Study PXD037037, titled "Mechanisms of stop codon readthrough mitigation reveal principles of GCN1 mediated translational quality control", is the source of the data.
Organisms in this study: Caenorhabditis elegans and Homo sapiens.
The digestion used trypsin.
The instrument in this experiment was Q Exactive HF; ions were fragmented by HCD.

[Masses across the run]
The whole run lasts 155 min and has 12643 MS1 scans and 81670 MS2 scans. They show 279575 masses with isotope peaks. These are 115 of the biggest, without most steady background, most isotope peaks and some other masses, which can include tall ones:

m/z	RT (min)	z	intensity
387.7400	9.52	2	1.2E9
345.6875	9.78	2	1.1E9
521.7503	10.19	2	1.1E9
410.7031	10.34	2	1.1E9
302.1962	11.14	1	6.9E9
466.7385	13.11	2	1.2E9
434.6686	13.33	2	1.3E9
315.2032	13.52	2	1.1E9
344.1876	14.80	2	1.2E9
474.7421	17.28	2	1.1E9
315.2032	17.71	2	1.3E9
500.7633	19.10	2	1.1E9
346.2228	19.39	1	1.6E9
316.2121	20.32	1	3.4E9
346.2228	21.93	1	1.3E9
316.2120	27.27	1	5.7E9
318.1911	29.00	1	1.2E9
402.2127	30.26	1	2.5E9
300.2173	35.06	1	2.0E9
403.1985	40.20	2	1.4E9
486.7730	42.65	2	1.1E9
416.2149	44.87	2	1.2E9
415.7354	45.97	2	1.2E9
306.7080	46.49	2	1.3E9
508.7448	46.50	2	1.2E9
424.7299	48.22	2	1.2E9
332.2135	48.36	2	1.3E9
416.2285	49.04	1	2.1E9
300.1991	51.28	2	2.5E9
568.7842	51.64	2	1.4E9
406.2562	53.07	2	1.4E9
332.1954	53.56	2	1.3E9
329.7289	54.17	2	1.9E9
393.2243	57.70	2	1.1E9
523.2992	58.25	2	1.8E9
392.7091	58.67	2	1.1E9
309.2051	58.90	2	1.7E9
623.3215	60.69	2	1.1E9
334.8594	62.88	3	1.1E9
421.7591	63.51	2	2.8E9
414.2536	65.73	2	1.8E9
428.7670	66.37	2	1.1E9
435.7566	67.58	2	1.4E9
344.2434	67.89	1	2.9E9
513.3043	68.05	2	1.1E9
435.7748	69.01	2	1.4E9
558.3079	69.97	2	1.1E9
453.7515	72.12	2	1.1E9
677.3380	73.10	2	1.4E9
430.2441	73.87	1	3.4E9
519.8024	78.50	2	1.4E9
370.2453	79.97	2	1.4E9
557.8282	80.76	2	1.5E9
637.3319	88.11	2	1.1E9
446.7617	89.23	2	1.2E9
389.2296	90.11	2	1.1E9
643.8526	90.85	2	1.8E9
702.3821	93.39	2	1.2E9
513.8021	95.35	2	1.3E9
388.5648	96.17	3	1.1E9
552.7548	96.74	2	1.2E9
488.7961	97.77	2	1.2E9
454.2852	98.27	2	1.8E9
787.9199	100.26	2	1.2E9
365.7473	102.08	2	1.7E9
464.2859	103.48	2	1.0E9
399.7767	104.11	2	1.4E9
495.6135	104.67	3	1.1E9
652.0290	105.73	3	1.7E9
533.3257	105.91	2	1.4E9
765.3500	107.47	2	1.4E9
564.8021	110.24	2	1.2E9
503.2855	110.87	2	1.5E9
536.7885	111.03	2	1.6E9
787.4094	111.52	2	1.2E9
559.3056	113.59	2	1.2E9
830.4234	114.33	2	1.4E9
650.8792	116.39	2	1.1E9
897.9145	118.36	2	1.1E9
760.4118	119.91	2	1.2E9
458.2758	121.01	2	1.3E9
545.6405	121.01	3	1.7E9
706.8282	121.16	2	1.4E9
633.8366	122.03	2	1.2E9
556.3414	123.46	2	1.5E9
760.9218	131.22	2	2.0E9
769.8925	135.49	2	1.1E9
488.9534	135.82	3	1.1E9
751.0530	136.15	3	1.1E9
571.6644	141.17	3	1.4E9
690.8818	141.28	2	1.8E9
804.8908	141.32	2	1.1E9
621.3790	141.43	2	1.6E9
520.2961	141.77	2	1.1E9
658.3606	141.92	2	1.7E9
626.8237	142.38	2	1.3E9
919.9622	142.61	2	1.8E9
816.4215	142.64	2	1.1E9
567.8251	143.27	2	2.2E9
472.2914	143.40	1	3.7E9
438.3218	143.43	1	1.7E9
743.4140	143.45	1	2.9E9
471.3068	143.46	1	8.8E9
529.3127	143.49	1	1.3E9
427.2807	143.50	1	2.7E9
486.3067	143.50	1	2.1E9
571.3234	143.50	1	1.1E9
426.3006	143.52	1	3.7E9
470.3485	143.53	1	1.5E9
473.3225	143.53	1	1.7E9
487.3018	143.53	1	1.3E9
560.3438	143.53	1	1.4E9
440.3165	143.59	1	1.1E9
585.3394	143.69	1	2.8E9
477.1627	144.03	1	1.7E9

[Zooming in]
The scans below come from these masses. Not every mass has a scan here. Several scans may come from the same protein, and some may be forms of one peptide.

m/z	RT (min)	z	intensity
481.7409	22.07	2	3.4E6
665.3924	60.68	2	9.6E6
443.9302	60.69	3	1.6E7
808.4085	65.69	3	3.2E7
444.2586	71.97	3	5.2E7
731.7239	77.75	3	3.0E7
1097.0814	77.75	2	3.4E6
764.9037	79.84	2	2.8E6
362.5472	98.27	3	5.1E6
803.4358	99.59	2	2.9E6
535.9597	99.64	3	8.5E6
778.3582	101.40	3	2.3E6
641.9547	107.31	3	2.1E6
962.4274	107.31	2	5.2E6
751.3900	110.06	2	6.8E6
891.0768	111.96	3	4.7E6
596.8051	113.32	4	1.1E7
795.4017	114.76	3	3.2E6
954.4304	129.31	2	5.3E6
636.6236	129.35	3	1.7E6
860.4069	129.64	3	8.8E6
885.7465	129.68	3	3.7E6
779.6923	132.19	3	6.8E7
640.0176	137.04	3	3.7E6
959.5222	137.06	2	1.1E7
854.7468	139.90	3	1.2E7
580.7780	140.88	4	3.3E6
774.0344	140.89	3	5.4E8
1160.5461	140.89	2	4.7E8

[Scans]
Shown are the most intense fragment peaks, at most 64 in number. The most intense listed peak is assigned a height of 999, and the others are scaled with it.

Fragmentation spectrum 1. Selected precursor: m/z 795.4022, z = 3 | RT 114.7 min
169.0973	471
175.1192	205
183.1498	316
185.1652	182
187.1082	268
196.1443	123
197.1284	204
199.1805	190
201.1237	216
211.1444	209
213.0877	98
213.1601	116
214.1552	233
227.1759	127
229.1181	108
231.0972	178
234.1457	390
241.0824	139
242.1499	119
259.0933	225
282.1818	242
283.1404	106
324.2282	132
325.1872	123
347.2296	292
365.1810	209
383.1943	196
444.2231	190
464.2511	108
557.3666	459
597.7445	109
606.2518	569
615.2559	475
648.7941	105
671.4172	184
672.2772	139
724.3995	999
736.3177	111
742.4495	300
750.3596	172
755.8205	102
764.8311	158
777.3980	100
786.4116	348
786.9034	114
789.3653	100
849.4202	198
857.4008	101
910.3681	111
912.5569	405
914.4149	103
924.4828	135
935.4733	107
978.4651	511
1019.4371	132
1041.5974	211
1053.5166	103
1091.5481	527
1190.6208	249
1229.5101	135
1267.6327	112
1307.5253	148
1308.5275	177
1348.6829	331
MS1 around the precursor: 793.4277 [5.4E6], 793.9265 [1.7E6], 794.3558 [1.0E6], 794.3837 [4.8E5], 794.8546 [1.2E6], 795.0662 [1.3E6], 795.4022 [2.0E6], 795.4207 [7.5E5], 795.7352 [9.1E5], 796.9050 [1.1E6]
First choice: ILHEAEGHMVTLETVTGEVYR
Probability correct: 90%
Source protein: Small nuclear ribonucleoprotein Sm D3 (snr-1, Q17348)
Fragment assignments:
ion	m/z
y1	175.1192
a2	199.1805
b2	227.1759
b8^2	444.2231
y8	924.4828
y9	1053.5166

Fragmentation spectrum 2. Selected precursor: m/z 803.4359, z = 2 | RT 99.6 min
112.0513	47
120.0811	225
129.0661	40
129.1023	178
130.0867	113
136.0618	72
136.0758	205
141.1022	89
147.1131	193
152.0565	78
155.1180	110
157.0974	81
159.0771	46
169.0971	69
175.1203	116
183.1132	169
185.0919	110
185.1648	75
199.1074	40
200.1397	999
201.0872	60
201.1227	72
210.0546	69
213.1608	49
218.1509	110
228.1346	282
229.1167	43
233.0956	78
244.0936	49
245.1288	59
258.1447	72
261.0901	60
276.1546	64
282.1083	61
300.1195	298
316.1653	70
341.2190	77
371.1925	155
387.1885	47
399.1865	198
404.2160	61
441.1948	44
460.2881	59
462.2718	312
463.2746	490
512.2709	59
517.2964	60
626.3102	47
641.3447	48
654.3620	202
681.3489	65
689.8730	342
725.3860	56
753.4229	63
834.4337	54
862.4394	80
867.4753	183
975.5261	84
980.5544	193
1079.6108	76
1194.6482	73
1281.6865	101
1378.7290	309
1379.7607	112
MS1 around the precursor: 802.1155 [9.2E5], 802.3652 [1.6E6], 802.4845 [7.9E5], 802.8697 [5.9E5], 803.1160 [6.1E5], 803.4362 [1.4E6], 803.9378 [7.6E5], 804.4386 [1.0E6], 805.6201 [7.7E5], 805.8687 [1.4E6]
First choice: NIPSDVINVHLQEK
Probability correct: 99%
Source protein: Glutathione S-transferase omega (C02D5.4, D7SFI3)
Fragment assignments:
ion	m/z
y1-H2O	129.1023
y1-NH3	130.0867
y1	147.1131
int. PS-CO	157.0974
int. PS	185.0919
int. VI-CO	185.1648
a2	200.1397
int. VI	213.1608
b2	228.1346
y2-H2O	258.1447
y2	276.1546
int. PSD-H2O	282.1083
int. PSD	300.1195
int. LQE	371.1925
y3-NH3	387.1885
int. PSDV	399.1865
y3	404.2160
int. PSDVI	512.2709
y4	517.2964
b6	626.3102
y11^2	641.3447
y5	654.3620
y12-NH3^2	681.3489
y12^2	689.8730
y6	753.4229
y7	867.4753
y8	980.5544
y9	1079.6108
y10	1194.6482
y11	1281.6865
y12	1378.7290

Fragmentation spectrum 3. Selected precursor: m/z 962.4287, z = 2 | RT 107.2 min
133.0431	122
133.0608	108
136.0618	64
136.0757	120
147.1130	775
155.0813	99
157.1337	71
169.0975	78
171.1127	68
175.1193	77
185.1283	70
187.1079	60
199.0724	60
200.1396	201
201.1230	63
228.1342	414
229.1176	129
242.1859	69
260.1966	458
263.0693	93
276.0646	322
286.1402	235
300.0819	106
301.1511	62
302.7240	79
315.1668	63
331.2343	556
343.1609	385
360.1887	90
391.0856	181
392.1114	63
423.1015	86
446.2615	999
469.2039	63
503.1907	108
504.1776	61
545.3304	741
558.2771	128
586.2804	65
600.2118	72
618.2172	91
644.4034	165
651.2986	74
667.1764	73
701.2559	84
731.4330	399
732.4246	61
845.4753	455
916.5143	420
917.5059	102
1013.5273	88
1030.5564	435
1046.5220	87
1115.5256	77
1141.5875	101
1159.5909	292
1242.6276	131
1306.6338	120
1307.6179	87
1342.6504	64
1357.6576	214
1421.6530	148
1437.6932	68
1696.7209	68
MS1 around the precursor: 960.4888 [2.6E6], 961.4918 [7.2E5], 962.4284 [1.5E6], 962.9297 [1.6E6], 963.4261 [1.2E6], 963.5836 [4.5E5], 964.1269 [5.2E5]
First choice: GGLDC(cam)DM(ox)ENANSVVDALK
Probability correct: 99%
Source protein: Large ribosomal subunit protein P2 (rplp-2.1, O01504)
Fragment assignments:
ion	m/z
imm C(cam)	133.0431
y1	147.1130
int. AL-CO	157.1337
int. SV-H2O	169.0975
int. GL	171.1127
int. AL	185.1283
int. SV	187.1079
a3	200.1396
int. LD-CO	201.1230
b3	228.1342
int. LD	229.1176
y2-H2O	242.1859
y2	260.1966
int. DM(ox)	263.0693
int. DC(cam)	276.0646
int. GLD	286.1402
int. NSV	301.1511
a4	315.1668
y3	331.2343
b4	343.1609
int. DM(ox)E	392.1114
int. C(cam)DM(ox)	423.1015
y4	446.2615
b5	503.1907
int. LDC(cam)D	504.1776
y5	545.3304
b6-H2O	600.2118
b6	618.2172
y6	644.4034
b7-CH4SO	701.2559
y7	731.4330
y8	845.4753
y9	916.5143
y10-NH3	1013.5273
y10	1030.5564
y11-H2O	1141.5875
y11	1159.5909
y12-CH4SO	1242.6276
y12	1306.6338
y13-CH4SO	1357.6576
y13	1421.6530
y15	1696.7209

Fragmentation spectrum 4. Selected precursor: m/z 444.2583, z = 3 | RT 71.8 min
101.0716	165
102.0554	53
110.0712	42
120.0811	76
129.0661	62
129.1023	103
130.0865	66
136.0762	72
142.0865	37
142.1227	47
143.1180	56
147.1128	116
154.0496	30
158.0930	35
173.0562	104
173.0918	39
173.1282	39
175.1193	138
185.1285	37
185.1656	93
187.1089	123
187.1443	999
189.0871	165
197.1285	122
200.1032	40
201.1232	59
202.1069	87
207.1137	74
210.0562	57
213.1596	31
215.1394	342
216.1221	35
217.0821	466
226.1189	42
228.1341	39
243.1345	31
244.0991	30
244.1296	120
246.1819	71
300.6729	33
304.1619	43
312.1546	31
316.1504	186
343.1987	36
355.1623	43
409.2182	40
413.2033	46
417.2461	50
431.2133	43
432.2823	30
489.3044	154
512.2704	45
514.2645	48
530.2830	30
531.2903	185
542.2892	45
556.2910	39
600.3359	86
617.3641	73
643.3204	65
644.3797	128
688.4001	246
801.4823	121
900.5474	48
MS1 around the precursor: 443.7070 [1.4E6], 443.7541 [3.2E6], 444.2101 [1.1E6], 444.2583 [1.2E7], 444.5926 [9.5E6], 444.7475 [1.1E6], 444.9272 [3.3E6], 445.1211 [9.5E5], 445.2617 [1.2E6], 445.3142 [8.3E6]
First choice: TISEVIAQGK(cm)VK
Probability correct: 75%
Lower-ranked matches: none of these (prob. 25%)
Source protein: Large ribosomal subunit protein P2 (rplp-2.1, O01504), if the peptide is right
Fragment assignments:
ion	m/z
imm Q	101.0716
imm E	102.0554
y1-H2O	129.1023
y1-NH3	130.0865
y1	147.1128
int. IS-CO	173.1282
int. IA	185.1285
int. VI-CO	185.1656
a2	187.1443
int. SE-CO	189.0871
b2-H2O	197.1285
int. AQ	200.1032
int. IS	201.1232
int. VI	213.1596
b2	215.1394
int. SE	217.0821
int. GK(cm)	244.1296
y2	246.1819
y5-NH3^2	300.6729
int. SEV	316.1504
int. GK(cm)V	343.1987
b4-H2O	413.2033
b4	431.2133
y3	432.2823
y4	489.3044
b5-H2O	512.2704
b5	530.2830
y5-NH3	600.3359
y5	617.3641
y6	688.4001
y7	801.4823
y8	900.5474

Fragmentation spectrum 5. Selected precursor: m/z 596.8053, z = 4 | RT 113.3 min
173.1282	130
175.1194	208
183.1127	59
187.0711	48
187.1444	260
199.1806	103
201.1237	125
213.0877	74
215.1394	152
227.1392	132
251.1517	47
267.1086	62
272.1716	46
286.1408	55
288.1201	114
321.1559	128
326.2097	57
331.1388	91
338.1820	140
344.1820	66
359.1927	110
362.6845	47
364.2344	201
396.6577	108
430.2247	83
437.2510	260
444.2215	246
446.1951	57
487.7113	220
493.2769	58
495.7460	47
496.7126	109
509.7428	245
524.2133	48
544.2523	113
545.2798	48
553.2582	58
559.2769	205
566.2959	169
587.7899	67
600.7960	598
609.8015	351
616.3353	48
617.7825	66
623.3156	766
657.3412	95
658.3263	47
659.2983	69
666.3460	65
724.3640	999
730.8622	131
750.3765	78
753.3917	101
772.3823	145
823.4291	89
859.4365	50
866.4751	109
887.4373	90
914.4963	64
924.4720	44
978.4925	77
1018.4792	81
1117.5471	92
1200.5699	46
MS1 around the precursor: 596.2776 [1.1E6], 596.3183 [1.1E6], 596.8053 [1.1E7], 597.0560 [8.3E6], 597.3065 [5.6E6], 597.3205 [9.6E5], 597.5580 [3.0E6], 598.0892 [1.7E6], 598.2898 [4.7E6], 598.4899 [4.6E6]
Same neutral mass as scan 1, in a different charge state. The peaks in common include scan 1's b8^2, y1 and y8.
First choice: ILHEAEGHMVTLETVTGEVYR
Probability correct: 99%
Source protein: Small nuclear ribonucleoprotein Sm D3 (snr-1, Q17348)
Fragment assignments:
ion	m/z
int. VT-CO	173.1282
y1	175.1194
int. VT-H2O	183.1127
int. EG	187.0711
int. TL-CO	187.1444
a2	199.1806
int. VT	201.1237
int. TL	215.1394
int. LH	251.1517
int. HE	267.1086
int. GEV	286.1408
int. TGE	288.1201
y2-NH3	321.1559
y2	338.1820
int. TLE	344.1820
int. TVTG	359.1927
y6^2	362.6845
b3	364.2344
y3	437.2510
b8^2	444.2215
b4	493.2769
b9^2	509.7428
b10^2	559.2769
y4	566.2959
b11-H2O^2	600.7960
b11^2	609.8015
y5	623.3156
b12-H2O^2	657.3412
b12^2	666.3460
y6	724.3640
b13^2	730.8622
b7	750.3765
b14-H2O^2	772.3823
y7	823.4291
a8	859.4365
b8	887.4373
y8	924.4720
b9	1018.4792
b10	1117.5471

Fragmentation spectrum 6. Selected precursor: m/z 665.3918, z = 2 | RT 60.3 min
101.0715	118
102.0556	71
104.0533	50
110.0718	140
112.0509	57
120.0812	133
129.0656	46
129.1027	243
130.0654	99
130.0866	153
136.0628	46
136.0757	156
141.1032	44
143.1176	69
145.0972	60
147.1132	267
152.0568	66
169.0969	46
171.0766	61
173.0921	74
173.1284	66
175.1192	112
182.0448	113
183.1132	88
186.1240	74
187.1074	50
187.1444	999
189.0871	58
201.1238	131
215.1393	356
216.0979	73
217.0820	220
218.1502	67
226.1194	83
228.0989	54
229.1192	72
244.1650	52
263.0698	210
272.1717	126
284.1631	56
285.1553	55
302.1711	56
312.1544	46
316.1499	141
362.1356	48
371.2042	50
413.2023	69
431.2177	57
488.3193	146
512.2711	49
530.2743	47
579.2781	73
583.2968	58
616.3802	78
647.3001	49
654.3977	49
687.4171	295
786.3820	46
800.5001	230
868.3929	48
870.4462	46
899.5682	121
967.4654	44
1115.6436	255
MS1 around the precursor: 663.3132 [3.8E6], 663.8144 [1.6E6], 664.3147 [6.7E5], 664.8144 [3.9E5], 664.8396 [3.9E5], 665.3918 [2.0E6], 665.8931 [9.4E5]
First choice: TISEVIAQGK(cam)VK
Probability correct: 70%
Lower-ranked matches: none of these (prob. 30%)
Source protein: Large ribosomal subunit protein P2 (rplp-2.1, O01504), if the peptide is right
Fragment assignments:
ion	m/z
imm Q	101.0715
imm E	102.0556
y1-H2O	129.1027
y1-NH3	130.0866
y1	147.1132
int. IS-CO	173.1284
int. IS-H2O	183.1132
a2	187.1444
int. SE-CO	189.0871
int. IS	201.1238
b2	215.1393
int. SE	217.0820
int. EV	229.1192
b3-H2O	284.1631
b3	302.1711
int. SEV	316.1499
int. QGK(cam)	371.2042
b4-H2O	413.2023
b4	431.2177
y4	488.3193
b5-H2O	512.2711
y5	616.3802
y6	687.4171
y7	800.5001
y8	899.5682
y10	1115.6436

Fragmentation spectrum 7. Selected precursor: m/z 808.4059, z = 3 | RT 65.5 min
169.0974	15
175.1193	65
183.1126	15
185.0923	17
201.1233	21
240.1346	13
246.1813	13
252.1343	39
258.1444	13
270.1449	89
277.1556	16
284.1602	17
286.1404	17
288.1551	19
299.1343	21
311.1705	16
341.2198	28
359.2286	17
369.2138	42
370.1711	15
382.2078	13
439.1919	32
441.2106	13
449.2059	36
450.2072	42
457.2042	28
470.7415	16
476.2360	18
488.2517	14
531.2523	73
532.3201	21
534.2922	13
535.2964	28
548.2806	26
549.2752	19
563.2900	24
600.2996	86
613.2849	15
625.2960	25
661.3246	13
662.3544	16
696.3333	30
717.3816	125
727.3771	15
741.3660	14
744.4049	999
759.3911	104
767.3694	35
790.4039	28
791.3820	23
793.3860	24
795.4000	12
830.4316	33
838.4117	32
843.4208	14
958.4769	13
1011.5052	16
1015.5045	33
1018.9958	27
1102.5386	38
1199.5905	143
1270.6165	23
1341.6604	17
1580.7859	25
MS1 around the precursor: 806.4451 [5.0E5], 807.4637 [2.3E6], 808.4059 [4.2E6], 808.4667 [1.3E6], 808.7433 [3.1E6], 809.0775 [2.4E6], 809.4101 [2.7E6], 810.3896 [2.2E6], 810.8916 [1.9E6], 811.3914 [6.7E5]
First choice: LSSVPSGGSAPAAAAPSGGAAPK(cm)AEEK
Probability correct: 75%
Lower-ranked matches: none of these (prob. 25%)
Source protein: Large ribosomal subunit protein P2 (rplp-2.1, O01504), if the peptide is right
Fragment assignments:
ion	m/z
b2-H2O	183.1126
b2	201.1233
int. APA	240.1346
y2-H2O	258.1444
b3-H2O	270.1449
int. SVP	284.1602
b3	288.1551
int. PSGG	299.1343
int. APAA	311.1705
b4-H2O	369.2138
int. PSGGA	370.1711
int. PAAAA	382.2078
int. PSGGAA	441.2106
int. PSGGSA	457.2042
y9-H2O^2	470.7415
y4	476.2360
y12^2	600.2996
int. PK(cm)AEE	613.2849
y6-H2O	741.3660
y6	759.3911
y7	830.4316
b10	843.4208
y9	958.4769
b12	1011.5052
y10	1015.5045
y23^2	1018.9958
y11	1102.5386
y12	1199.5905
y13	1270.6165
y14	1341.6604
y17	1580.7859

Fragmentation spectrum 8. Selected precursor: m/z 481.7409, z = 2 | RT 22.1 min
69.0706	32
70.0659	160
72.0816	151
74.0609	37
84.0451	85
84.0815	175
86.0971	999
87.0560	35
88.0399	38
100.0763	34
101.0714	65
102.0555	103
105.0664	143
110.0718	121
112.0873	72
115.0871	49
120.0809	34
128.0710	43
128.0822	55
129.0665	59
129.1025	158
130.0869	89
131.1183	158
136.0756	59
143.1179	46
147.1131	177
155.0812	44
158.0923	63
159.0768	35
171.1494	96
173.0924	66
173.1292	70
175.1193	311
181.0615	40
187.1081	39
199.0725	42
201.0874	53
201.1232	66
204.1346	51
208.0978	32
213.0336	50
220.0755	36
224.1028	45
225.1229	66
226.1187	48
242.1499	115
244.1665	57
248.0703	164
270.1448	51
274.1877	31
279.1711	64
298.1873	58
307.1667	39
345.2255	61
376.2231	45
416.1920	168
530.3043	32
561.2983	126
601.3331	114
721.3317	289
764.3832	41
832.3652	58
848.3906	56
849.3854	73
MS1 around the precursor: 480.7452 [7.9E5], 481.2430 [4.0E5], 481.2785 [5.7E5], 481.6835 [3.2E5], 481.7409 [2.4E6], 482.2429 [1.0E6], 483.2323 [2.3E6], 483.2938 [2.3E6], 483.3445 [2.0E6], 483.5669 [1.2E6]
First choice: IQC(cam)SEAVR
Probability correct: 99%
Source protein: Collagen alpha-5(IV) chain (CELE_H17B01.2, O61209)
Fragment assignments:
ion	m/z
imm V	72.0816
imm E-H2O	84.0451
imm L/I	86.0971
imm Q	101.0714
imm E	102.0555
imm R-NH3	112.0873
y1-NH3	158.0923
int. EA-CO	173.0924
y1	175.1193
int. EA	201.0874
int. C(cam)S-CO	220.0755
b2-NH3	225.1229
b2	242.1499
int. C(cam)S	248.0703
y2	274.1877
y3	345.2255
y7-H2O^2	416.1920
y5	561.2983
y6	721.3317
y7-NH3	832.3652
y7	849.3854

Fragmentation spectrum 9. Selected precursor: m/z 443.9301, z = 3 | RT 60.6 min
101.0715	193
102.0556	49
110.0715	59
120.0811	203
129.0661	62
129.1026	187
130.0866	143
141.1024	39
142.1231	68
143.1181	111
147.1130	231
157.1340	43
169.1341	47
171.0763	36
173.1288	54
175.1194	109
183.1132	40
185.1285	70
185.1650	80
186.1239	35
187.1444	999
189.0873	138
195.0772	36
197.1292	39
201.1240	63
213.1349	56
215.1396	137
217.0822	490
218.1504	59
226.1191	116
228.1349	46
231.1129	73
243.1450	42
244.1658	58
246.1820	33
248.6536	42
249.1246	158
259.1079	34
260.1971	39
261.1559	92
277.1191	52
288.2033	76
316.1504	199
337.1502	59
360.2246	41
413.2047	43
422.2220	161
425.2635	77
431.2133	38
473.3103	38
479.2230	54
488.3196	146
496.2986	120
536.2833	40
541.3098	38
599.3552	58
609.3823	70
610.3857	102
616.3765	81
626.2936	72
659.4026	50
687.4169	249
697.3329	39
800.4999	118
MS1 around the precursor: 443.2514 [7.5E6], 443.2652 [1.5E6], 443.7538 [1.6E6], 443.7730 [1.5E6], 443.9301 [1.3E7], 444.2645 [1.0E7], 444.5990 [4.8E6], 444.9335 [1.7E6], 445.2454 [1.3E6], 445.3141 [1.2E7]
First choice: TISEVIAQGK(cam)VK
Probability correct: 75%
Lower-ranked matches: none of these (prob. 25%)
Source protein: Large ribosomal subunit protein P2 (rplp-2.1, O01504), if the peptide is right
Fragment assignments:
ion	m/z
imm Q	101.0715
imm E	102.0556
y1-H2O	129.1026
y1-NH3	130.0866
y1	147.1130
a2	187.1444
b2-H2O	197.1292
b2	215.1396
y2	246.1820
int. SEV	316.1504
b4-H2O	413.2047
b4	431.2133
y4	488.3196
y5-NH3	599.3552
y5	616.3765
y6	687.4169
y7	800.4999

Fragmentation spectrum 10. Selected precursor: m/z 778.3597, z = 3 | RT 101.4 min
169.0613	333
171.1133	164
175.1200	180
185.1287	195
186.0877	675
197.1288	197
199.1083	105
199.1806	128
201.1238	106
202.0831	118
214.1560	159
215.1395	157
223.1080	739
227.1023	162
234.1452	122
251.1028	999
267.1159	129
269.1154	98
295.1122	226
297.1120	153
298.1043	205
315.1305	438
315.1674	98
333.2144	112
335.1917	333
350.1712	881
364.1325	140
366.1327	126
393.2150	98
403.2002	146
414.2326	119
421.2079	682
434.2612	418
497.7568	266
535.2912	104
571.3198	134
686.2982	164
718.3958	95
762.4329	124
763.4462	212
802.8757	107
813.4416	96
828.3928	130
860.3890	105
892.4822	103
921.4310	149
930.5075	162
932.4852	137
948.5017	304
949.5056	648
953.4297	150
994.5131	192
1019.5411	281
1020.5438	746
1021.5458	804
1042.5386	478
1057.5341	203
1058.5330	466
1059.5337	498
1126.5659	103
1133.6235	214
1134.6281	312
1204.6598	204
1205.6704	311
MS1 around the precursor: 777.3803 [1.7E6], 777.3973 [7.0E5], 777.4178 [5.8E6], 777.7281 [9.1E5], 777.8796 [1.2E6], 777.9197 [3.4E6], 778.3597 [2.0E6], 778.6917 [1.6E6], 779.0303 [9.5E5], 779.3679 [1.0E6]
First choice: GQELWDTETM(ox)GHDVFHVTSK
Probability correct: 99%
Source protein: Uncharacterized protein T09A5.5 (T09A5.5, P45965)
Fragment assignments:
ion	m/z
b2-NH3	169.0613
b2	186.0877
y2	234.1452
b3-NH3	298.1043
b3	315.1305
y3	335.1917
y4	434.2612
y5	571.3198
y6	718.3958
y14^2	802.8757
y15-CH4SO^2	828.3928
y15^2	860.3890
y16-CH4SO^2	921.4310
y8	932.4852
y16^2	953.4297
y10	1126.5659
Likely interfering peptide: SYVAIAGEGSAITSVK (2+), giving b2 251.1028, y3 333.2144, b3 350.1712, b4 421.2079, y8 762.4329, y10 948.5017, y11 1019.5411

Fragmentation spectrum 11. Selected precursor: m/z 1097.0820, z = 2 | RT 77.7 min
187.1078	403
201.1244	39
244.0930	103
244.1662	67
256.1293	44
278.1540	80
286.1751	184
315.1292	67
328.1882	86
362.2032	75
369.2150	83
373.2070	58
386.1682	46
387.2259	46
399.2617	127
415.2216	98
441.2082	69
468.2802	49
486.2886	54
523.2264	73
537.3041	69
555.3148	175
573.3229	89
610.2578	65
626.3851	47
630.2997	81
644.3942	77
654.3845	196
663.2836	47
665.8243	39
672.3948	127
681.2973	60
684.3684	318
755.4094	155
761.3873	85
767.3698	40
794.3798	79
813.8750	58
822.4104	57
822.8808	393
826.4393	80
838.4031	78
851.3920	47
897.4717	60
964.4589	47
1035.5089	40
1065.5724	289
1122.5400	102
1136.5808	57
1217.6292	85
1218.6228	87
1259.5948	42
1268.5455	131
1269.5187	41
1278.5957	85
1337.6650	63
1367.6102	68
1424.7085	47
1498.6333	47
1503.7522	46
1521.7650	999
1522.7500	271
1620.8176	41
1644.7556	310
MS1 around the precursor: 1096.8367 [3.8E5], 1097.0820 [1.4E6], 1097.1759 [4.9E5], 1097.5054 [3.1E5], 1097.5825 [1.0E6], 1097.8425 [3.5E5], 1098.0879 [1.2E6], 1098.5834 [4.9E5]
First choice: VK(cm)LSSVPSGGSAPAAAAPSGGAAPK
Probability correct: 75%
Lower-ranked matches: none of these (prob. 25%)
Source protein: Large ribosomal subunit protein P2 (rplp-2.1, O01504), if the peptide is right
Fragment assignments:
ion	m/z
int. SV	187.1078
int. LS	201.1244
y2	244.1662
int. SAP	256.1293
b2	286.1751
y4-NH3	369.2150
int. PSGGS	386.1682
int. K(cm)LS	387.2259
b3	399.2617
int. PSGGAA	441.2082
b4-H2O	468.2802
b4	486.2886
b5-H2O	555.3148
b5	573.3229
a6	644.3942
b6-H2O	654.3845
b6	672.3948
y8	684.3684
y9	755.4094
y19^2	761.3873
y10	826.4393
y11	897.4717
y13	1065.5724
y17	1337.6650
y18	1424.7085
y19-H2O	1503.7522
y19	1521.7650
y20	1620.8176

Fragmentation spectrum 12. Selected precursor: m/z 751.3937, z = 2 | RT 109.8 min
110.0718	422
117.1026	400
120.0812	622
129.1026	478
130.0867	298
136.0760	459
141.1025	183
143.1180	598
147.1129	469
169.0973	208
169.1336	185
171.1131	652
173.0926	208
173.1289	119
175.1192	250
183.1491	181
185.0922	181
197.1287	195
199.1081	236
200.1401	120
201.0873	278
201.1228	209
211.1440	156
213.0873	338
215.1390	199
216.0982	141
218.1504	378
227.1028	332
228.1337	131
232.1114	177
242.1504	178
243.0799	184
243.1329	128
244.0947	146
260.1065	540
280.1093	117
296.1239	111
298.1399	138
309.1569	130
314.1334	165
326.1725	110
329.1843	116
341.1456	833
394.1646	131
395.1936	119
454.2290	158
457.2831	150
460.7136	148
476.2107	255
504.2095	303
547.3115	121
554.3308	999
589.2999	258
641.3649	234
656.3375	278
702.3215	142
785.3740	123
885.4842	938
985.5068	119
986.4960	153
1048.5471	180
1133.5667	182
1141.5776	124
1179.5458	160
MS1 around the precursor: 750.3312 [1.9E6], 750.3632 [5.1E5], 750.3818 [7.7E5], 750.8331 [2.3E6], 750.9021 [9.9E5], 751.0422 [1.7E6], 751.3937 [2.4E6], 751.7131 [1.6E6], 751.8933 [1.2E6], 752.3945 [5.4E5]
First choice: IPDQYPFSPPNVK
Probability correct: 99%
Source protein: UBC core domain-containing protein (ubc-20, Q9TZ69)
Fragment assignments:
ion	m/z
imm F	120.0812
y1-H2O	129.1026
y1-NH3	130.0867
imm Y	136.0760
y1	147.1129
a2	183.1491
b2	211.1440
int. PPN	309.1569
b3	326.1725
int. PDQ	341.1456
b4	454.2290
y4	457.2831
int. PDQY	504.2095
y5	554.3308
y6	641.3649
y8	885.4842
y9	1048.5471

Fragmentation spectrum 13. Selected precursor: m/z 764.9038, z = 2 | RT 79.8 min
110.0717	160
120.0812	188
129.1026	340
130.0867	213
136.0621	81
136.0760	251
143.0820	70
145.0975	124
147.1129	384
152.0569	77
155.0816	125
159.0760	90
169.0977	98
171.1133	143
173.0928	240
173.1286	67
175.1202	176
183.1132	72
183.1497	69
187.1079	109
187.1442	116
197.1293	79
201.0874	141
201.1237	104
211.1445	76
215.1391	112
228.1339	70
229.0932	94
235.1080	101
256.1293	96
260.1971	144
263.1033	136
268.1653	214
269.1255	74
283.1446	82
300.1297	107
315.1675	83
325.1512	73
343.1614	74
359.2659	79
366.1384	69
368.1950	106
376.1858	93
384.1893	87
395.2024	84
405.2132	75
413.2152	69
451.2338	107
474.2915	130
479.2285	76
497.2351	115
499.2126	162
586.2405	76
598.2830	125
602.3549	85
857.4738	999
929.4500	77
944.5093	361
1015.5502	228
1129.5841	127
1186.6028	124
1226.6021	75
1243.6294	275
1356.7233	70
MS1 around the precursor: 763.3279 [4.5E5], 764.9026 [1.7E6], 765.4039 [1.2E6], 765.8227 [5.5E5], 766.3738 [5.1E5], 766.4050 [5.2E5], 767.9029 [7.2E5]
First choice: ATLGGNASPSAQDVLK
Probability correct: 99%
Source protein: Large ribosomal subunit protein P2 (rplp-2.1, O01504)
Fragment assignments:
ion	m/z
y1-H2O	129.1026
y1-NH3	130.0867
a2	145.0975
y1	147.1129
b2-H2O	155.0816
int. AS	159.0760
int. LG	171.1133
b2	173.0928
int. TL-CO	187.1442
int. TL-H2O	197.1293
int. TL	215.1391
int. LGG	228.1339
int. GGN	229.0932
int. ASP	256.1293
y2	260.1971
b3-H2O	268.1653
int. GGNA	300.1297
int. QDV	343.1614
y3	359.2659
int. PSAQ	384.1893
y4	474.2915
b6-NH3	497.2351
int. PSAQD	499.2126
int. PSAQDV	598.2830
y5	602.3549
y8	857.4738
y9	944.5093
y10	1015.5502
y11	1129.5841
y12	1186.6028
y13-NH3	1226.6021
y13	1243.6294
y14	1356.7233

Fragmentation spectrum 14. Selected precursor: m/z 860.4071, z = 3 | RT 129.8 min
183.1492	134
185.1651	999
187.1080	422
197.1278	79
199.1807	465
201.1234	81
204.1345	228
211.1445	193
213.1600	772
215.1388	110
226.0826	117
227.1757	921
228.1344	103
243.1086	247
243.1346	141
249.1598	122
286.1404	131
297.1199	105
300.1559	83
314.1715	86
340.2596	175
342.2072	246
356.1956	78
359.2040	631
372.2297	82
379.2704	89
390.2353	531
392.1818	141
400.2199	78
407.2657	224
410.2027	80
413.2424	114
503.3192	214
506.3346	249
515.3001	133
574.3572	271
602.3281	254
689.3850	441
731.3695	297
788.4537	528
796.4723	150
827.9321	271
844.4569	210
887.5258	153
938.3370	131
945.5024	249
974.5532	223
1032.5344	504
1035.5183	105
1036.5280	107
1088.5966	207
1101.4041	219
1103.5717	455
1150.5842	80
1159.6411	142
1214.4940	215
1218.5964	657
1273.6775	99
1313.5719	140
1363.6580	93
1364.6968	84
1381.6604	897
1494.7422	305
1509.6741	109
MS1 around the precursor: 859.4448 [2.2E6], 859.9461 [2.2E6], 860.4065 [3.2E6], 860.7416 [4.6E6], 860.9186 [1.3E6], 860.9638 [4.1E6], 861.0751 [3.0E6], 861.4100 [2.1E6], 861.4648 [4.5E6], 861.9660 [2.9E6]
First choice: VLEAGGLDC(cam)DM(ox)ENANSVVDALK(cm)GK
Probability correct: 75%
Lower-ranked matches: none of these (prob. 25%)
Source protein: Large ribosomal subunit protein P2 (rplp-2.1, O01504), if the peptide is right
Fragment assignments:
ion	m/z
a2	185.1651
y2-NH3	187.1080
y2	204.1345
b2	213.1600
int. GGL	228.1344
int. GLD	286.1404
int. DAL	300.1559
int. LEA	314.1715
b3	342.2072
y3	390.2353
int. NSVV	400.2199
b4	413.2424
y4	503.3192
y5	574.3572
y6	689.3850
y7	788.4537
y8	887.5258
y9	974.5532
y10	1088.5966
y11	1159.6411
y12	1273.6775

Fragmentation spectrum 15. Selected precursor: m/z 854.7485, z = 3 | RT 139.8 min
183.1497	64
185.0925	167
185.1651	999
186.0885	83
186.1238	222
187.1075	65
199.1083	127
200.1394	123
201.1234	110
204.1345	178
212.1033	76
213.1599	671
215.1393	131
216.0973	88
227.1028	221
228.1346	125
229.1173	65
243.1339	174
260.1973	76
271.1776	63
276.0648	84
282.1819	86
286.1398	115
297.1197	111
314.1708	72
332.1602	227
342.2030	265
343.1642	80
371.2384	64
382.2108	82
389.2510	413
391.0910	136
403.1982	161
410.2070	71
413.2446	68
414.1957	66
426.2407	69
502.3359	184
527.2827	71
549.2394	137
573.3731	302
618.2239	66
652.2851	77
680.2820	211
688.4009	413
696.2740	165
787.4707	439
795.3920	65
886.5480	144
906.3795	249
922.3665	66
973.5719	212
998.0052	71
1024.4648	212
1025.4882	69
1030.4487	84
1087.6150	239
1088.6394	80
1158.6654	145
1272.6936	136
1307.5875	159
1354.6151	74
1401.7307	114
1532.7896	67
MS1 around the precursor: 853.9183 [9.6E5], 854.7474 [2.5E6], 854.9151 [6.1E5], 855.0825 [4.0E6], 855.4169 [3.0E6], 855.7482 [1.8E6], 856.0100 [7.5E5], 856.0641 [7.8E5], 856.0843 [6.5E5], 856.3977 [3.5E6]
First choice: VLEAGGLDC(cam)DMENANSVVDALK(cam)GK
Probability correct: 70%
Lower-ranked matches: none of these (prob. 30%)
Source protein: Large ribosomal subunit protein P2 (rplp-2.1, O01504), if the peptide is right
Fragment assignments:
ion	m/z
a2	185.1651
int. NA	186.0885
y2-H2O	186.1238
y2-NH3	187.1075
int. LD-CO	201.1234
y2	204.1345
b2	213.1599
int. LE-CO	215.1393
int. GGL	228.1346
int. LD	229.1173
int. LE	243.1339
int. DC(cam)	276.0648
int. GLD	286.1398
int. LEA	314.1708
b3	342.2030
int. GGLD	343.1642
y3-H2O	371.2384
y3	389.2510
int. DC(cam)D	391.0910
b4	413.2446
y4	502.3359
b6	527.2827
y5	573.3731
y6	688.4009
y7	787.4707
y8	886.5480
y9	973.5719
b10	1030.4487
y10	1087.6150
y12	1272.6936
y13	1401.7307
y14	1532.7896

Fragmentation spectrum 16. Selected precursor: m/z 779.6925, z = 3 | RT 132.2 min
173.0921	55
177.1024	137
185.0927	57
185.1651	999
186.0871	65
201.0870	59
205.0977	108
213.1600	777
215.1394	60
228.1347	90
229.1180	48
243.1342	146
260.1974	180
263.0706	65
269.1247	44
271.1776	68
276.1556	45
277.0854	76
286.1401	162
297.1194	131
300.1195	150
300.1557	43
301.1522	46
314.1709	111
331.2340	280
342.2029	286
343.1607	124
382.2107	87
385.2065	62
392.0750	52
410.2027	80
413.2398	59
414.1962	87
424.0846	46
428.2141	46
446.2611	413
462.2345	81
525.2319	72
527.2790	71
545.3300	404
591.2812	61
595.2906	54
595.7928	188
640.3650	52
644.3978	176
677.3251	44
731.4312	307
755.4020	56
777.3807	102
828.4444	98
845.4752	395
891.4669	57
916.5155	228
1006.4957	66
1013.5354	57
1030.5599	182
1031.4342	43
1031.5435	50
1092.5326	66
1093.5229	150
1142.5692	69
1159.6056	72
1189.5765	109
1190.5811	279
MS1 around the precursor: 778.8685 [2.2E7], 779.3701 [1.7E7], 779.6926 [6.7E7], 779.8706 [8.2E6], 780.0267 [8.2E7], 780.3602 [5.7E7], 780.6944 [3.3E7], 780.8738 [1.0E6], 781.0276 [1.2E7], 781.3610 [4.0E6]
First choice: VLEAGGLDC(cam)DM(ox)EN(deam)ANSVVDALK
Probability correct: 35%
Lower-ranked matches: none of these (prob. 65%)
Source protein: Large ribosomal subunit protein P2 (rplp-2.1, O01504), if the peptide is right
Fragment assignments:
ion	m/z
int. EA-CO	173.0921
a2	185.1651
int. AN	186.0871
int. EA	201.0870
b2	213.1600
int. LE-CO	215.1394
int. GGL	228.1347
int. LD	229.1180
int. LE	243.1342
y2	260.1974
int. DM(ox)	263.0706
int. M(ox)E	277.0854
int. GLD	286.1401
int. DAL	300.1557
int. NSV	301.1522
int. LEA	314.1709
y3	331.2340
b3	342.2029
int. GGLD	343.1607
int. VVDA	385.2065
b4	413.2398
y4	446.2611
b6	527.2790
y5	545.3300
b7	640.3650
y6	644.3978
y7	731.4312
y8-NH3	828.4444
y8	845.4752
y9	916.5155
y10-H2O	1013.5354
y10	1031.5435
y11-H2O	1142.5692

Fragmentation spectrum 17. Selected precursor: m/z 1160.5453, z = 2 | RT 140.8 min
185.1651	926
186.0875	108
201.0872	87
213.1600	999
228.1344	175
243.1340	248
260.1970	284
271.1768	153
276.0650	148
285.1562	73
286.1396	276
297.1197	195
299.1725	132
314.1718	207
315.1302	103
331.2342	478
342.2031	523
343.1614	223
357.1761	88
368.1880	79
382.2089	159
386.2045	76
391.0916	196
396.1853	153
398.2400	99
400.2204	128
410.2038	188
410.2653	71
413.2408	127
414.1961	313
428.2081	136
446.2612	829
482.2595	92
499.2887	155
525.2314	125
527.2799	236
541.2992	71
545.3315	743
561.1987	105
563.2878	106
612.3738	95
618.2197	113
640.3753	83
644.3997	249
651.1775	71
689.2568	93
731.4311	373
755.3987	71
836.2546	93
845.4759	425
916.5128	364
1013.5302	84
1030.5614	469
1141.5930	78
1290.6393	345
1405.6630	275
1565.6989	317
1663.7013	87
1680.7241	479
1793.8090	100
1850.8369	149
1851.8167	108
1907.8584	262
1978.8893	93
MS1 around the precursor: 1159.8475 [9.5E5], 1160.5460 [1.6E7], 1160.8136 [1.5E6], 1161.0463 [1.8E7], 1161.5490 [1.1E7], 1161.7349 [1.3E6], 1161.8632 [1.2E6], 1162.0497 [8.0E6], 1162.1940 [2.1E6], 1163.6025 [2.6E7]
Compared with scan 3, this peptide measures about 396.23 Da heavier. Recurring here: that scan's y3, y4, y5, y6, y7, y8, y9 and y10.
First choice: VLEAGGLDC(cam)DMENANSVVDALK
Probability correct: 99%
Source protein: Large ribosomal subunit protein P2 (rplp-2.1, O01504)
Fragment assignments:
ion	m/z
a2	185.1651
int. NA	186.0875
int. EA	201.0872
b2	213.1600
int. GGL	228.1344
int. LE	243.1340
y2	260.1970
int. DC(cam)	276.0650
int. GLD	286.1396
int. ENA-H2O	297.1197
int. AGGL	299.1725
int. LEA	314.1718
int. ENA	315.1302
y3	331.2342
b3	342.2031
int. GGLD	343.1614
int. DC(cam)D	391.0916
int. NSVV	400.2204
b4	413.2408
y4	446.2612
a6	499.2887
b6	527.2799
y5	545.3315
y6	644.3997
y7	731.4311
b8	755.3987
y8	845.4759
y9	916.5128
y10-NH3	1013.5302
y10	1030.5614
y11-H2O	1141.5930
y12	1290.6393
y13	1405.6630
y14	1565.6989
y15-NH3	1663.7013
y15	1680.7241
y16	1793.8090
y17	1850.8369
y18	1907.8584
y19	1978.8893

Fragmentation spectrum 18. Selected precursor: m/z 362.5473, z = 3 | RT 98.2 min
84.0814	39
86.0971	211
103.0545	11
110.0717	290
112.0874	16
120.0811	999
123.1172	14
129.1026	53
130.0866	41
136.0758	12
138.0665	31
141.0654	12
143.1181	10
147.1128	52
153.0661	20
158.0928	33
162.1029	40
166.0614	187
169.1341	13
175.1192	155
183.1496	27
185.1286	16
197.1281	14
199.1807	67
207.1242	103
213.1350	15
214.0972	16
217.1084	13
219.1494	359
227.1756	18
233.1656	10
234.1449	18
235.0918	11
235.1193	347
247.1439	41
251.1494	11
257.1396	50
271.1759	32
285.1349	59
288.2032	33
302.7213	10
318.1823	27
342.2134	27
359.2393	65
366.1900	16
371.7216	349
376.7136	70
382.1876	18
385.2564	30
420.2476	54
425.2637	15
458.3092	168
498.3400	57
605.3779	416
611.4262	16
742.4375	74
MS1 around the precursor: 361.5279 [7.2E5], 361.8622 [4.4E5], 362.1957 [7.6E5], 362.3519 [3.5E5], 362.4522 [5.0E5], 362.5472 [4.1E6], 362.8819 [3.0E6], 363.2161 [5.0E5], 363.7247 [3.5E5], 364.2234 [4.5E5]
First choice: FVPHFVALR
Probability correct: 99%
Source protein: Uncharacterized protein T09A5.5 (T09A5.5, P45965)
Fragment assignments:
ion	m/z
imm L/I	86.0971
imm H	110.0717
imm R-NH3	112.0874
imm F	120.0811
y1-NH3	158.0928
int. VP-CO	169.1341
y1	175.1192
int. AL	185.1286
int. VP	197.1281
int. PH-CO	207.1242
a2	219.1494
int. PH	235.1193
b2	247.1439
int. HF-CO	257.1396
y2-NH3	271.1759
int. HF	285.1349
y2	288.2032
int. FVA	318.1823
y3-NH3	342.2134
y3	359.2393
y6^2	371.7216
int. PHF	382.1876
y7^2	420.2476
y4	458.3092
y5	605.3779
y6	742.4375

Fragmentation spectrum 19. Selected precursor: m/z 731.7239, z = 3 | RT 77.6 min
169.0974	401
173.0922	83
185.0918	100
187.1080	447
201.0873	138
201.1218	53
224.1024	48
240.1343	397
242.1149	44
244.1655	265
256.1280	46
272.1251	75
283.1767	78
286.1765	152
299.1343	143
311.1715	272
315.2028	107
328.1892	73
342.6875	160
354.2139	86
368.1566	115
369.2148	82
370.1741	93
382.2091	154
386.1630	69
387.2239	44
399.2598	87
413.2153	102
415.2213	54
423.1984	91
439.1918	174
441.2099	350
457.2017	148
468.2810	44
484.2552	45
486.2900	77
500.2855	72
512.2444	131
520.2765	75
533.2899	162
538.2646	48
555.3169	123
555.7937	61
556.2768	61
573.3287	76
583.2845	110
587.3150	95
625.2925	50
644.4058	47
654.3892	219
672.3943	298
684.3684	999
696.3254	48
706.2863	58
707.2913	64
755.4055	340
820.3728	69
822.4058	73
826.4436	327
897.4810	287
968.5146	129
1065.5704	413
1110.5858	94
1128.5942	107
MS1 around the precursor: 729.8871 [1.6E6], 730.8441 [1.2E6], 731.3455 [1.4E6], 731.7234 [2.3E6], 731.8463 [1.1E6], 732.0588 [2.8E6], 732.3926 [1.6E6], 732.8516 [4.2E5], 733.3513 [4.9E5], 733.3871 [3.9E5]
First choice: VK(cm)LSSVPSGGSAPAAAAPSGGAAPK
Probability correct: 75%
Lower-ranked matches: none of these (prob. 25%)
Source protein: Large ribosomal subunit protein P2 (rplp-2.1, O01504), if the peptide is right
Fragment assignments:
ion	m/z
int. AP	169.0974
int. PS	185.0918
int. SV	187.1080
int. LS	201.1218
int. PSG-H2O	224.1024
int. APA	240.1343
int. PSG	242.1149
y2	244.1655
int. SAP	256.1280
b2	286.1765
int. PSGG	299.1343
int. APAA	311.1715
y3	315.2028
b6-NH3^2	328.1892
y8^2	342.6875
y4-NH3	369.2148
int. PSGGA	370.1741
int. PAAAA	382.2091
int. K(cm)LS	387.2239
b3	399.2598
int. PSGGAA	441.2099
int. PSGGSA	457.2017
b4-H2O	468.2810
b4	486.2900
y6	500.2855
b11-H2O^2	520.2765
y13^2	533.2899
b5-H2O	555.3169
b12-H2O^2	555.7937
b5	573.3287
y7	587.3150
b6-H2O	654.3892
b6	672.3943
y8	684.3684
y9	755.4055
y10	826.4436
y11	897.4810
y12	968.5146
y13	1065.5704
b12-H2O	1110.5858
b12	1128.5942

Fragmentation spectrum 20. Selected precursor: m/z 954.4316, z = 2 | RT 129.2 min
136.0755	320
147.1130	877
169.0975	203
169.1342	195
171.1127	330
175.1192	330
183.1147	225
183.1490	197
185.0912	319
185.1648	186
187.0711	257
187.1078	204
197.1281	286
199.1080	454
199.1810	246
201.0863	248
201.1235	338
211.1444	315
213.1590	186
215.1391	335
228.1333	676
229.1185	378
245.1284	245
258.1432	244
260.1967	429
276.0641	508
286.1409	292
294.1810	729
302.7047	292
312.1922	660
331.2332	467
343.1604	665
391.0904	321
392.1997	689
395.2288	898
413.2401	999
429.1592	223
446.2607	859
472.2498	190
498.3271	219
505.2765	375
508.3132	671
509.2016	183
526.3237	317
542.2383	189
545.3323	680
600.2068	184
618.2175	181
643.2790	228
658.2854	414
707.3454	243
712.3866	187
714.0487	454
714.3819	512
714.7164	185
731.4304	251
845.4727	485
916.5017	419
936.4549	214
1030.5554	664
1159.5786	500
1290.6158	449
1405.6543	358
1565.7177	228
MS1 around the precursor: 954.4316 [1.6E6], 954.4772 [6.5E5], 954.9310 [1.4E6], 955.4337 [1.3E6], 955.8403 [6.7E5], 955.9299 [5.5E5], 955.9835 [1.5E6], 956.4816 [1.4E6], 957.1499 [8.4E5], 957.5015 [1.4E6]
Compared with scan 3, the neutral mass is about 15.99 Da lighter. Recurring here: that scan's y3, y4, y5, y7, y8, y9, y10 and y11. Moved by the same mass: that scan's y12 to 1290.6158, y13 to 1405.6543.
First choice: GGLDC(cam)DMENANSVVDALK
Probability correct: 99%
Source protein: Large ribosomal subunit protein P2 (rplp-2.1, O01504)
Fragment assignments:
ion	m/z
y1	147.1130
b3	228.1333
y2	260.1967
int. GLD	286.1409
y3	331.2332
b4	343.1604
int. DC(cam)D	391.0904
y4	446.2607
y5	545.3323
b6-H2O	600.2068
b6	618.2175
y7	731.4304
y8	845.4727
y9	916.5017
y10	1030.5554
y11	1159.5786
y12	1290.6158
y13	1405.6543

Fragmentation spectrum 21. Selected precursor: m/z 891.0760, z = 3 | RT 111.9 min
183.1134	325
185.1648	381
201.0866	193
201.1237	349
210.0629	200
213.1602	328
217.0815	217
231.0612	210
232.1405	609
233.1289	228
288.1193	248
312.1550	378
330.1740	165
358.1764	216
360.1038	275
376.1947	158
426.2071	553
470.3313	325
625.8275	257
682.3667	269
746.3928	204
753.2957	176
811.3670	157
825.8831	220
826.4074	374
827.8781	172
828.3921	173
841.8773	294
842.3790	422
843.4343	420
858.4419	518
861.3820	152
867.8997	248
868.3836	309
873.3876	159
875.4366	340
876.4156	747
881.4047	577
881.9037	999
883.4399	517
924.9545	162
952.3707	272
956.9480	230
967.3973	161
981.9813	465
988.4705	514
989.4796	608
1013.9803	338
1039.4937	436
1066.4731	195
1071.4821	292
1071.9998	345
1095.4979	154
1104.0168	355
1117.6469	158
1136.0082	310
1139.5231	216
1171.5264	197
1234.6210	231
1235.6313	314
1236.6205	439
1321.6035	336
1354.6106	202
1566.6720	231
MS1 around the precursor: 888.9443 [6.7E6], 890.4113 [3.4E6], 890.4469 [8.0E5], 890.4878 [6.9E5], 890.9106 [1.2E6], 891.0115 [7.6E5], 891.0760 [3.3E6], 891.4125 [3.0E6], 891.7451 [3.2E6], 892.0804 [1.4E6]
First choice: LSEAEDNM(ox)NC(cam)QLAETVVTFRDGR
Probability correct: 99%
Source protein: Small nuclear ribonucleoprotein Sm D3 (snr-1, Q17348)
Fragment assignments:
ion	m/z
b2-H2O	183.1134
b2	201.1237
y2	232.1405
int. SEA	288.1193
b3-H2O	312.1550
y6^2	376.1947
y11^2	625.8275
y12^2	682.3667
y13^2	746.3928
y14^2	826.4074
y15^2	883.4399
y16-CH4SO^2	924.9545
y16^2	956.9480
y17^2	1013.9803
y18-CH4SO^2	1039.4937
y18^2	1071.4821
y19^2	1136.0082
y20-CH4SO^2	1139.5231
y20^2	1171.5264

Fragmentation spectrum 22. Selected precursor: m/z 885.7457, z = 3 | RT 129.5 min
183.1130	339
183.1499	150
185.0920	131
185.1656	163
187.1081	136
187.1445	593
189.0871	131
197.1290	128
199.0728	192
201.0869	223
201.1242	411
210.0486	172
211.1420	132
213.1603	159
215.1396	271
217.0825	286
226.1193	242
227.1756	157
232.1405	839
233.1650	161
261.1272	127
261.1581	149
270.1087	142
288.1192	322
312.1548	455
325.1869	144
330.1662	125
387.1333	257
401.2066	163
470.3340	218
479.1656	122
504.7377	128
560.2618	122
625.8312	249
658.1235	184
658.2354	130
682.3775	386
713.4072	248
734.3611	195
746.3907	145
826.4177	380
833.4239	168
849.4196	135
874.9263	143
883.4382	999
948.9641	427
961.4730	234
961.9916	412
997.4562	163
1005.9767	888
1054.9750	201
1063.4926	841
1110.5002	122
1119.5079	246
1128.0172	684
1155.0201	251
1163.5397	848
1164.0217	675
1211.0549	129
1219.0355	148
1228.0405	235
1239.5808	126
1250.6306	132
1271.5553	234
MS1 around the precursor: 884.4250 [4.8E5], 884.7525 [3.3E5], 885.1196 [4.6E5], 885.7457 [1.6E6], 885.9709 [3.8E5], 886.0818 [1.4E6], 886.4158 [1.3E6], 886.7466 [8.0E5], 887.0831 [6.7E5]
Compared with scan 21, this peptide measures about 15.99 Da lighter. Shared peaks include scan 21's b2, y2, y11^2, y12^2, y13^2, y14^2 and y15^2. Shifted by that mass, divided by the ion's charge: that scan's y16^2 to 948.9641, y17^2 to 1005.9767, y18^2 to 1063.4926, y19^2 to 1128.0172, y20^2 to 1163.5397.
First choice: LSEAEDNMNC(cam)QLAETVVTFRDGR
Probability correct: 99%
Source protein: Small nuclear ribonucleoprotein Sm D3 (snr-1, Q17348)
Fragment assignments:
ion	m/z
b2-H2O	183.1130
int. SE-CO	189.0871
int. SE-H2O	199.0728
int. EA	201.0869
b2	201.1242
int. SE	217.0825
y2	232.1405
int. SEA-H2O	270.1087
int. SEA	288.1192
b3-H2O	312.1548
b3	330.1662
b4	401.2066
y11^2	625.8312
y12^2	682.3775
y6-NH3	734.3611
y13^2	746.3907
y14^2	826.4177
y7-NH3	833.4239
y15-NH3^2	874.9263
y15^2	883.4382
y16^2	948.9641
y17-NH3^2	997.4562
y17^2	1005.9767
y18-NH3^2	1054.9750
y18^2	1063.4926
y19-NH3^2	1119.5079
y19^2	1128.0172
b20^2	1155.0201
y20^2	1163.5397
y21-H2O^2	1219.0355
y21^2	1228.0405
y11	1250.6306
y22^2	1271.5553

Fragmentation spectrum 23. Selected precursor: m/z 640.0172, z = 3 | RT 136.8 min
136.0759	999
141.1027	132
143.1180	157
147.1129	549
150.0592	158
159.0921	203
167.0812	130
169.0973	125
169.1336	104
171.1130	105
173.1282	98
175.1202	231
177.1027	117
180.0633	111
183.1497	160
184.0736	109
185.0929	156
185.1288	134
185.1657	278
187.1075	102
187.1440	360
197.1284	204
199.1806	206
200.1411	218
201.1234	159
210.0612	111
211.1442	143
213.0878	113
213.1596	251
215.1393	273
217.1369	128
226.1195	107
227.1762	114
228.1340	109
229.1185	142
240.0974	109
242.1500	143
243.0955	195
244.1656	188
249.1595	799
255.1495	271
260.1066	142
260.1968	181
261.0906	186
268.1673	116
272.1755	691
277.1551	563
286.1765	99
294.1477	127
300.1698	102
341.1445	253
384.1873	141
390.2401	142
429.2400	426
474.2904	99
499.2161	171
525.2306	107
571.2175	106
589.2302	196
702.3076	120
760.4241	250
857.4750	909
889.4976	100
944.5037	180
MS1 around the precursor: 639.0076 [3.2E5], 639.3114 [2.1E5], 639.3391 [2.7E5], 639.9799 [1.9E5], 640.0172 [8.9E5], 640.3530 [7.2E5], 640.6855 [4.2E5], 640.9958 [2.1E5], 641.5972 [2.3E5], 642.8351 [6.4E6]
Relative to scan 13, this peptide measures about 389.24 Da heavier. Shared peaks include scan 13's y1, y2, y4, y8 and y9.
First choice: YLLATLGGNASPSAQDVLK
Probability correct: 90%
Source protein: Large ribosomal subunit protein P2 (rplp-2.1, O01504)
Fragment assignments:
ion	m/z
imm Y	136.0759
y1	147.1129
int. LGG	228.1340
a2	249.1595
y2	260.1968
int. LAT-H2O	268.1673
b2	277.1551
int. LAT	286.1765
int. PSAQ	384.1873
b3	390.2401
y8^2	429.2400
y4	474.2904
int. PSAQD	499.2161
y7	760.4241
y8	857.4750
y9	944.5037

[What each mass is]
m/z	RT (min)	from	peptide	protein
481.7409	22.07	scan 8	IQC(cam)SEAVR	Collagen alpha-5(IV) chain (O61209)
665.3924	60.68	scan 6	TISEVIAQGK(cam)VK (uncertain)	rplp-2.1, if the peptide is right
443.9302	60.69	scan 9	TISEVIAQGK(cam)VK (uncertain)	rplp-2.1, if the peptide is right
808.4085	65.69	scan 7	LSSVPSGGSAPAAAAPSGGAAPK(cm)AEEK (uncertain)	rplp-2.1, if the peptide is right
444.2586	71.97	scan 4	TISEVIAQGK(cm)VK (uncertain)	rplp-2.1, if the peptide is right
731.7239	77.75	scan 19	VK(cm)LSSVPSGGSAPAAAAPSGGAAPK (uncertain)	rplp-2.1, if the peptide is right
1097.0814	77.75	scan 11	VK(cm)LSSVPSGGSAPAAAAPSGGAAPK (uncertain)	rplp-2.1, if the peptide is right
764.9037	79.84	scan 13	ATLGGNASPSAQDVLK	rplp-2.1
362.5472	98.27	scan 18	FVPHFVALR	T09A5.5
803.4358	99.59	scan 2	NIPSDVINVHLQEK	C02D5.4
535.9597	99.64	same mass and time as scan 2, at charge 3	NIPSDVINVHLQEK	C02D5.4
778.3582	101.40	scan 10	GQELWDTETM(ox)GHDVFHVTSK	T09A5.5
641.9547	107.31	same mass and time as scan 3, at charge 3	GGLDC(cam)DM(ox)ENANSVVDALK	rplp-2.1
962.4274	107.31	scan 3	GGLDC(cam)DM(ox)ENANSVVDALK	rplp-2.1
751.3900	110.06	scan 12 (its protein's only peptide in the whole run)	IPDQYPFSPPNVK	ubc-20 (rests on one peptide)
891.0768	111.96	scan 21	LSEAEDNM(ox)NC(cam)QLAETVVTFRDGR	snr-1
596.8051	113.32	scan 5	ILHEAEGHMVTLETVTGEVYR	snr-1
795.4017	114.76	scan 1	ILHEAEGHMVTLETVTGEVYR	snr-1
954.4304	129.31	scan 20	GGLDC(cam)DMENANSVVDALK	rplp-2.1
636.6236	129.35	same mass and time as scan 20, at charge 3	GGLDC(cam)DMENANSVVDALK	rplp-2.1
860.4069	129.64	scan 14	VLEAGGLDC(cam)DM(ox)ENANSVVDALK(cm)GK (uncertain)	rplp-2.1, if the peptide is right
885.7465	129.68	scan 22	LSEAEDNMNC(cam)QLAETVVTFRDGR	snr-1
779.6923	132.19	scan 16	VLEAGGLDC(cam)DM(ox)EN(deam)ANSVVDALK (only a guess)	rplp-2.1, if the peptide is right
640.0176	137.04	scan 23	YLLATLGGNASPSAQDVLK	rplp-2.1
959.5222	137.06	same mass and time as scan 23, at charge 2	YLLATLGGNASPSAQDVLK	rplp-2.1
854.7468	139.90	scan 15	VLEAGGLDC(cam)DMENANSVVDALK(cam)GK (uncertain)	rplp-2.1, if the peptide is right
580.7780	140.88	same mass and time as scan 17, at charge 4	VLEAGGLDC(cam)DMENANSVVDALK	rplp-2.1
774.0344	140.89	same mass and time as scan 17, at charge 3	VLEAGGLDC(cam)DMENANSVVDALK	rplp-2.1
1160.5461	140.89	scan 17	VLEAGGLDC(cam)DMENANSVVDALK	rplp-2.1

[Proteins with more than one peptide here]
- Scans 1, 5, 21 and 22: 2 peptides of Small nuclear ribonucleoprotein Sm D3 (snr-1, Q17348). These scans cover residues 10-30 and 33-55 of its 136 residues.
- Scans 3, 13, 17, 20 and 23: 4 peptides of Large ribosomal subunit protein P2 (rplp-2.1, O01504). These scans cover residues 7-47 of its 107 residues. Scans 4, 6, 7, 9, 11, 14, 15, 16 and 19 may belong here too.
- Scans 10 and 18: 2 peptides of Uncharacterized protein T09A5.5 (T09A5.5, P45965). These scans cover residues 14-22 and 118-137 of its 163 residues.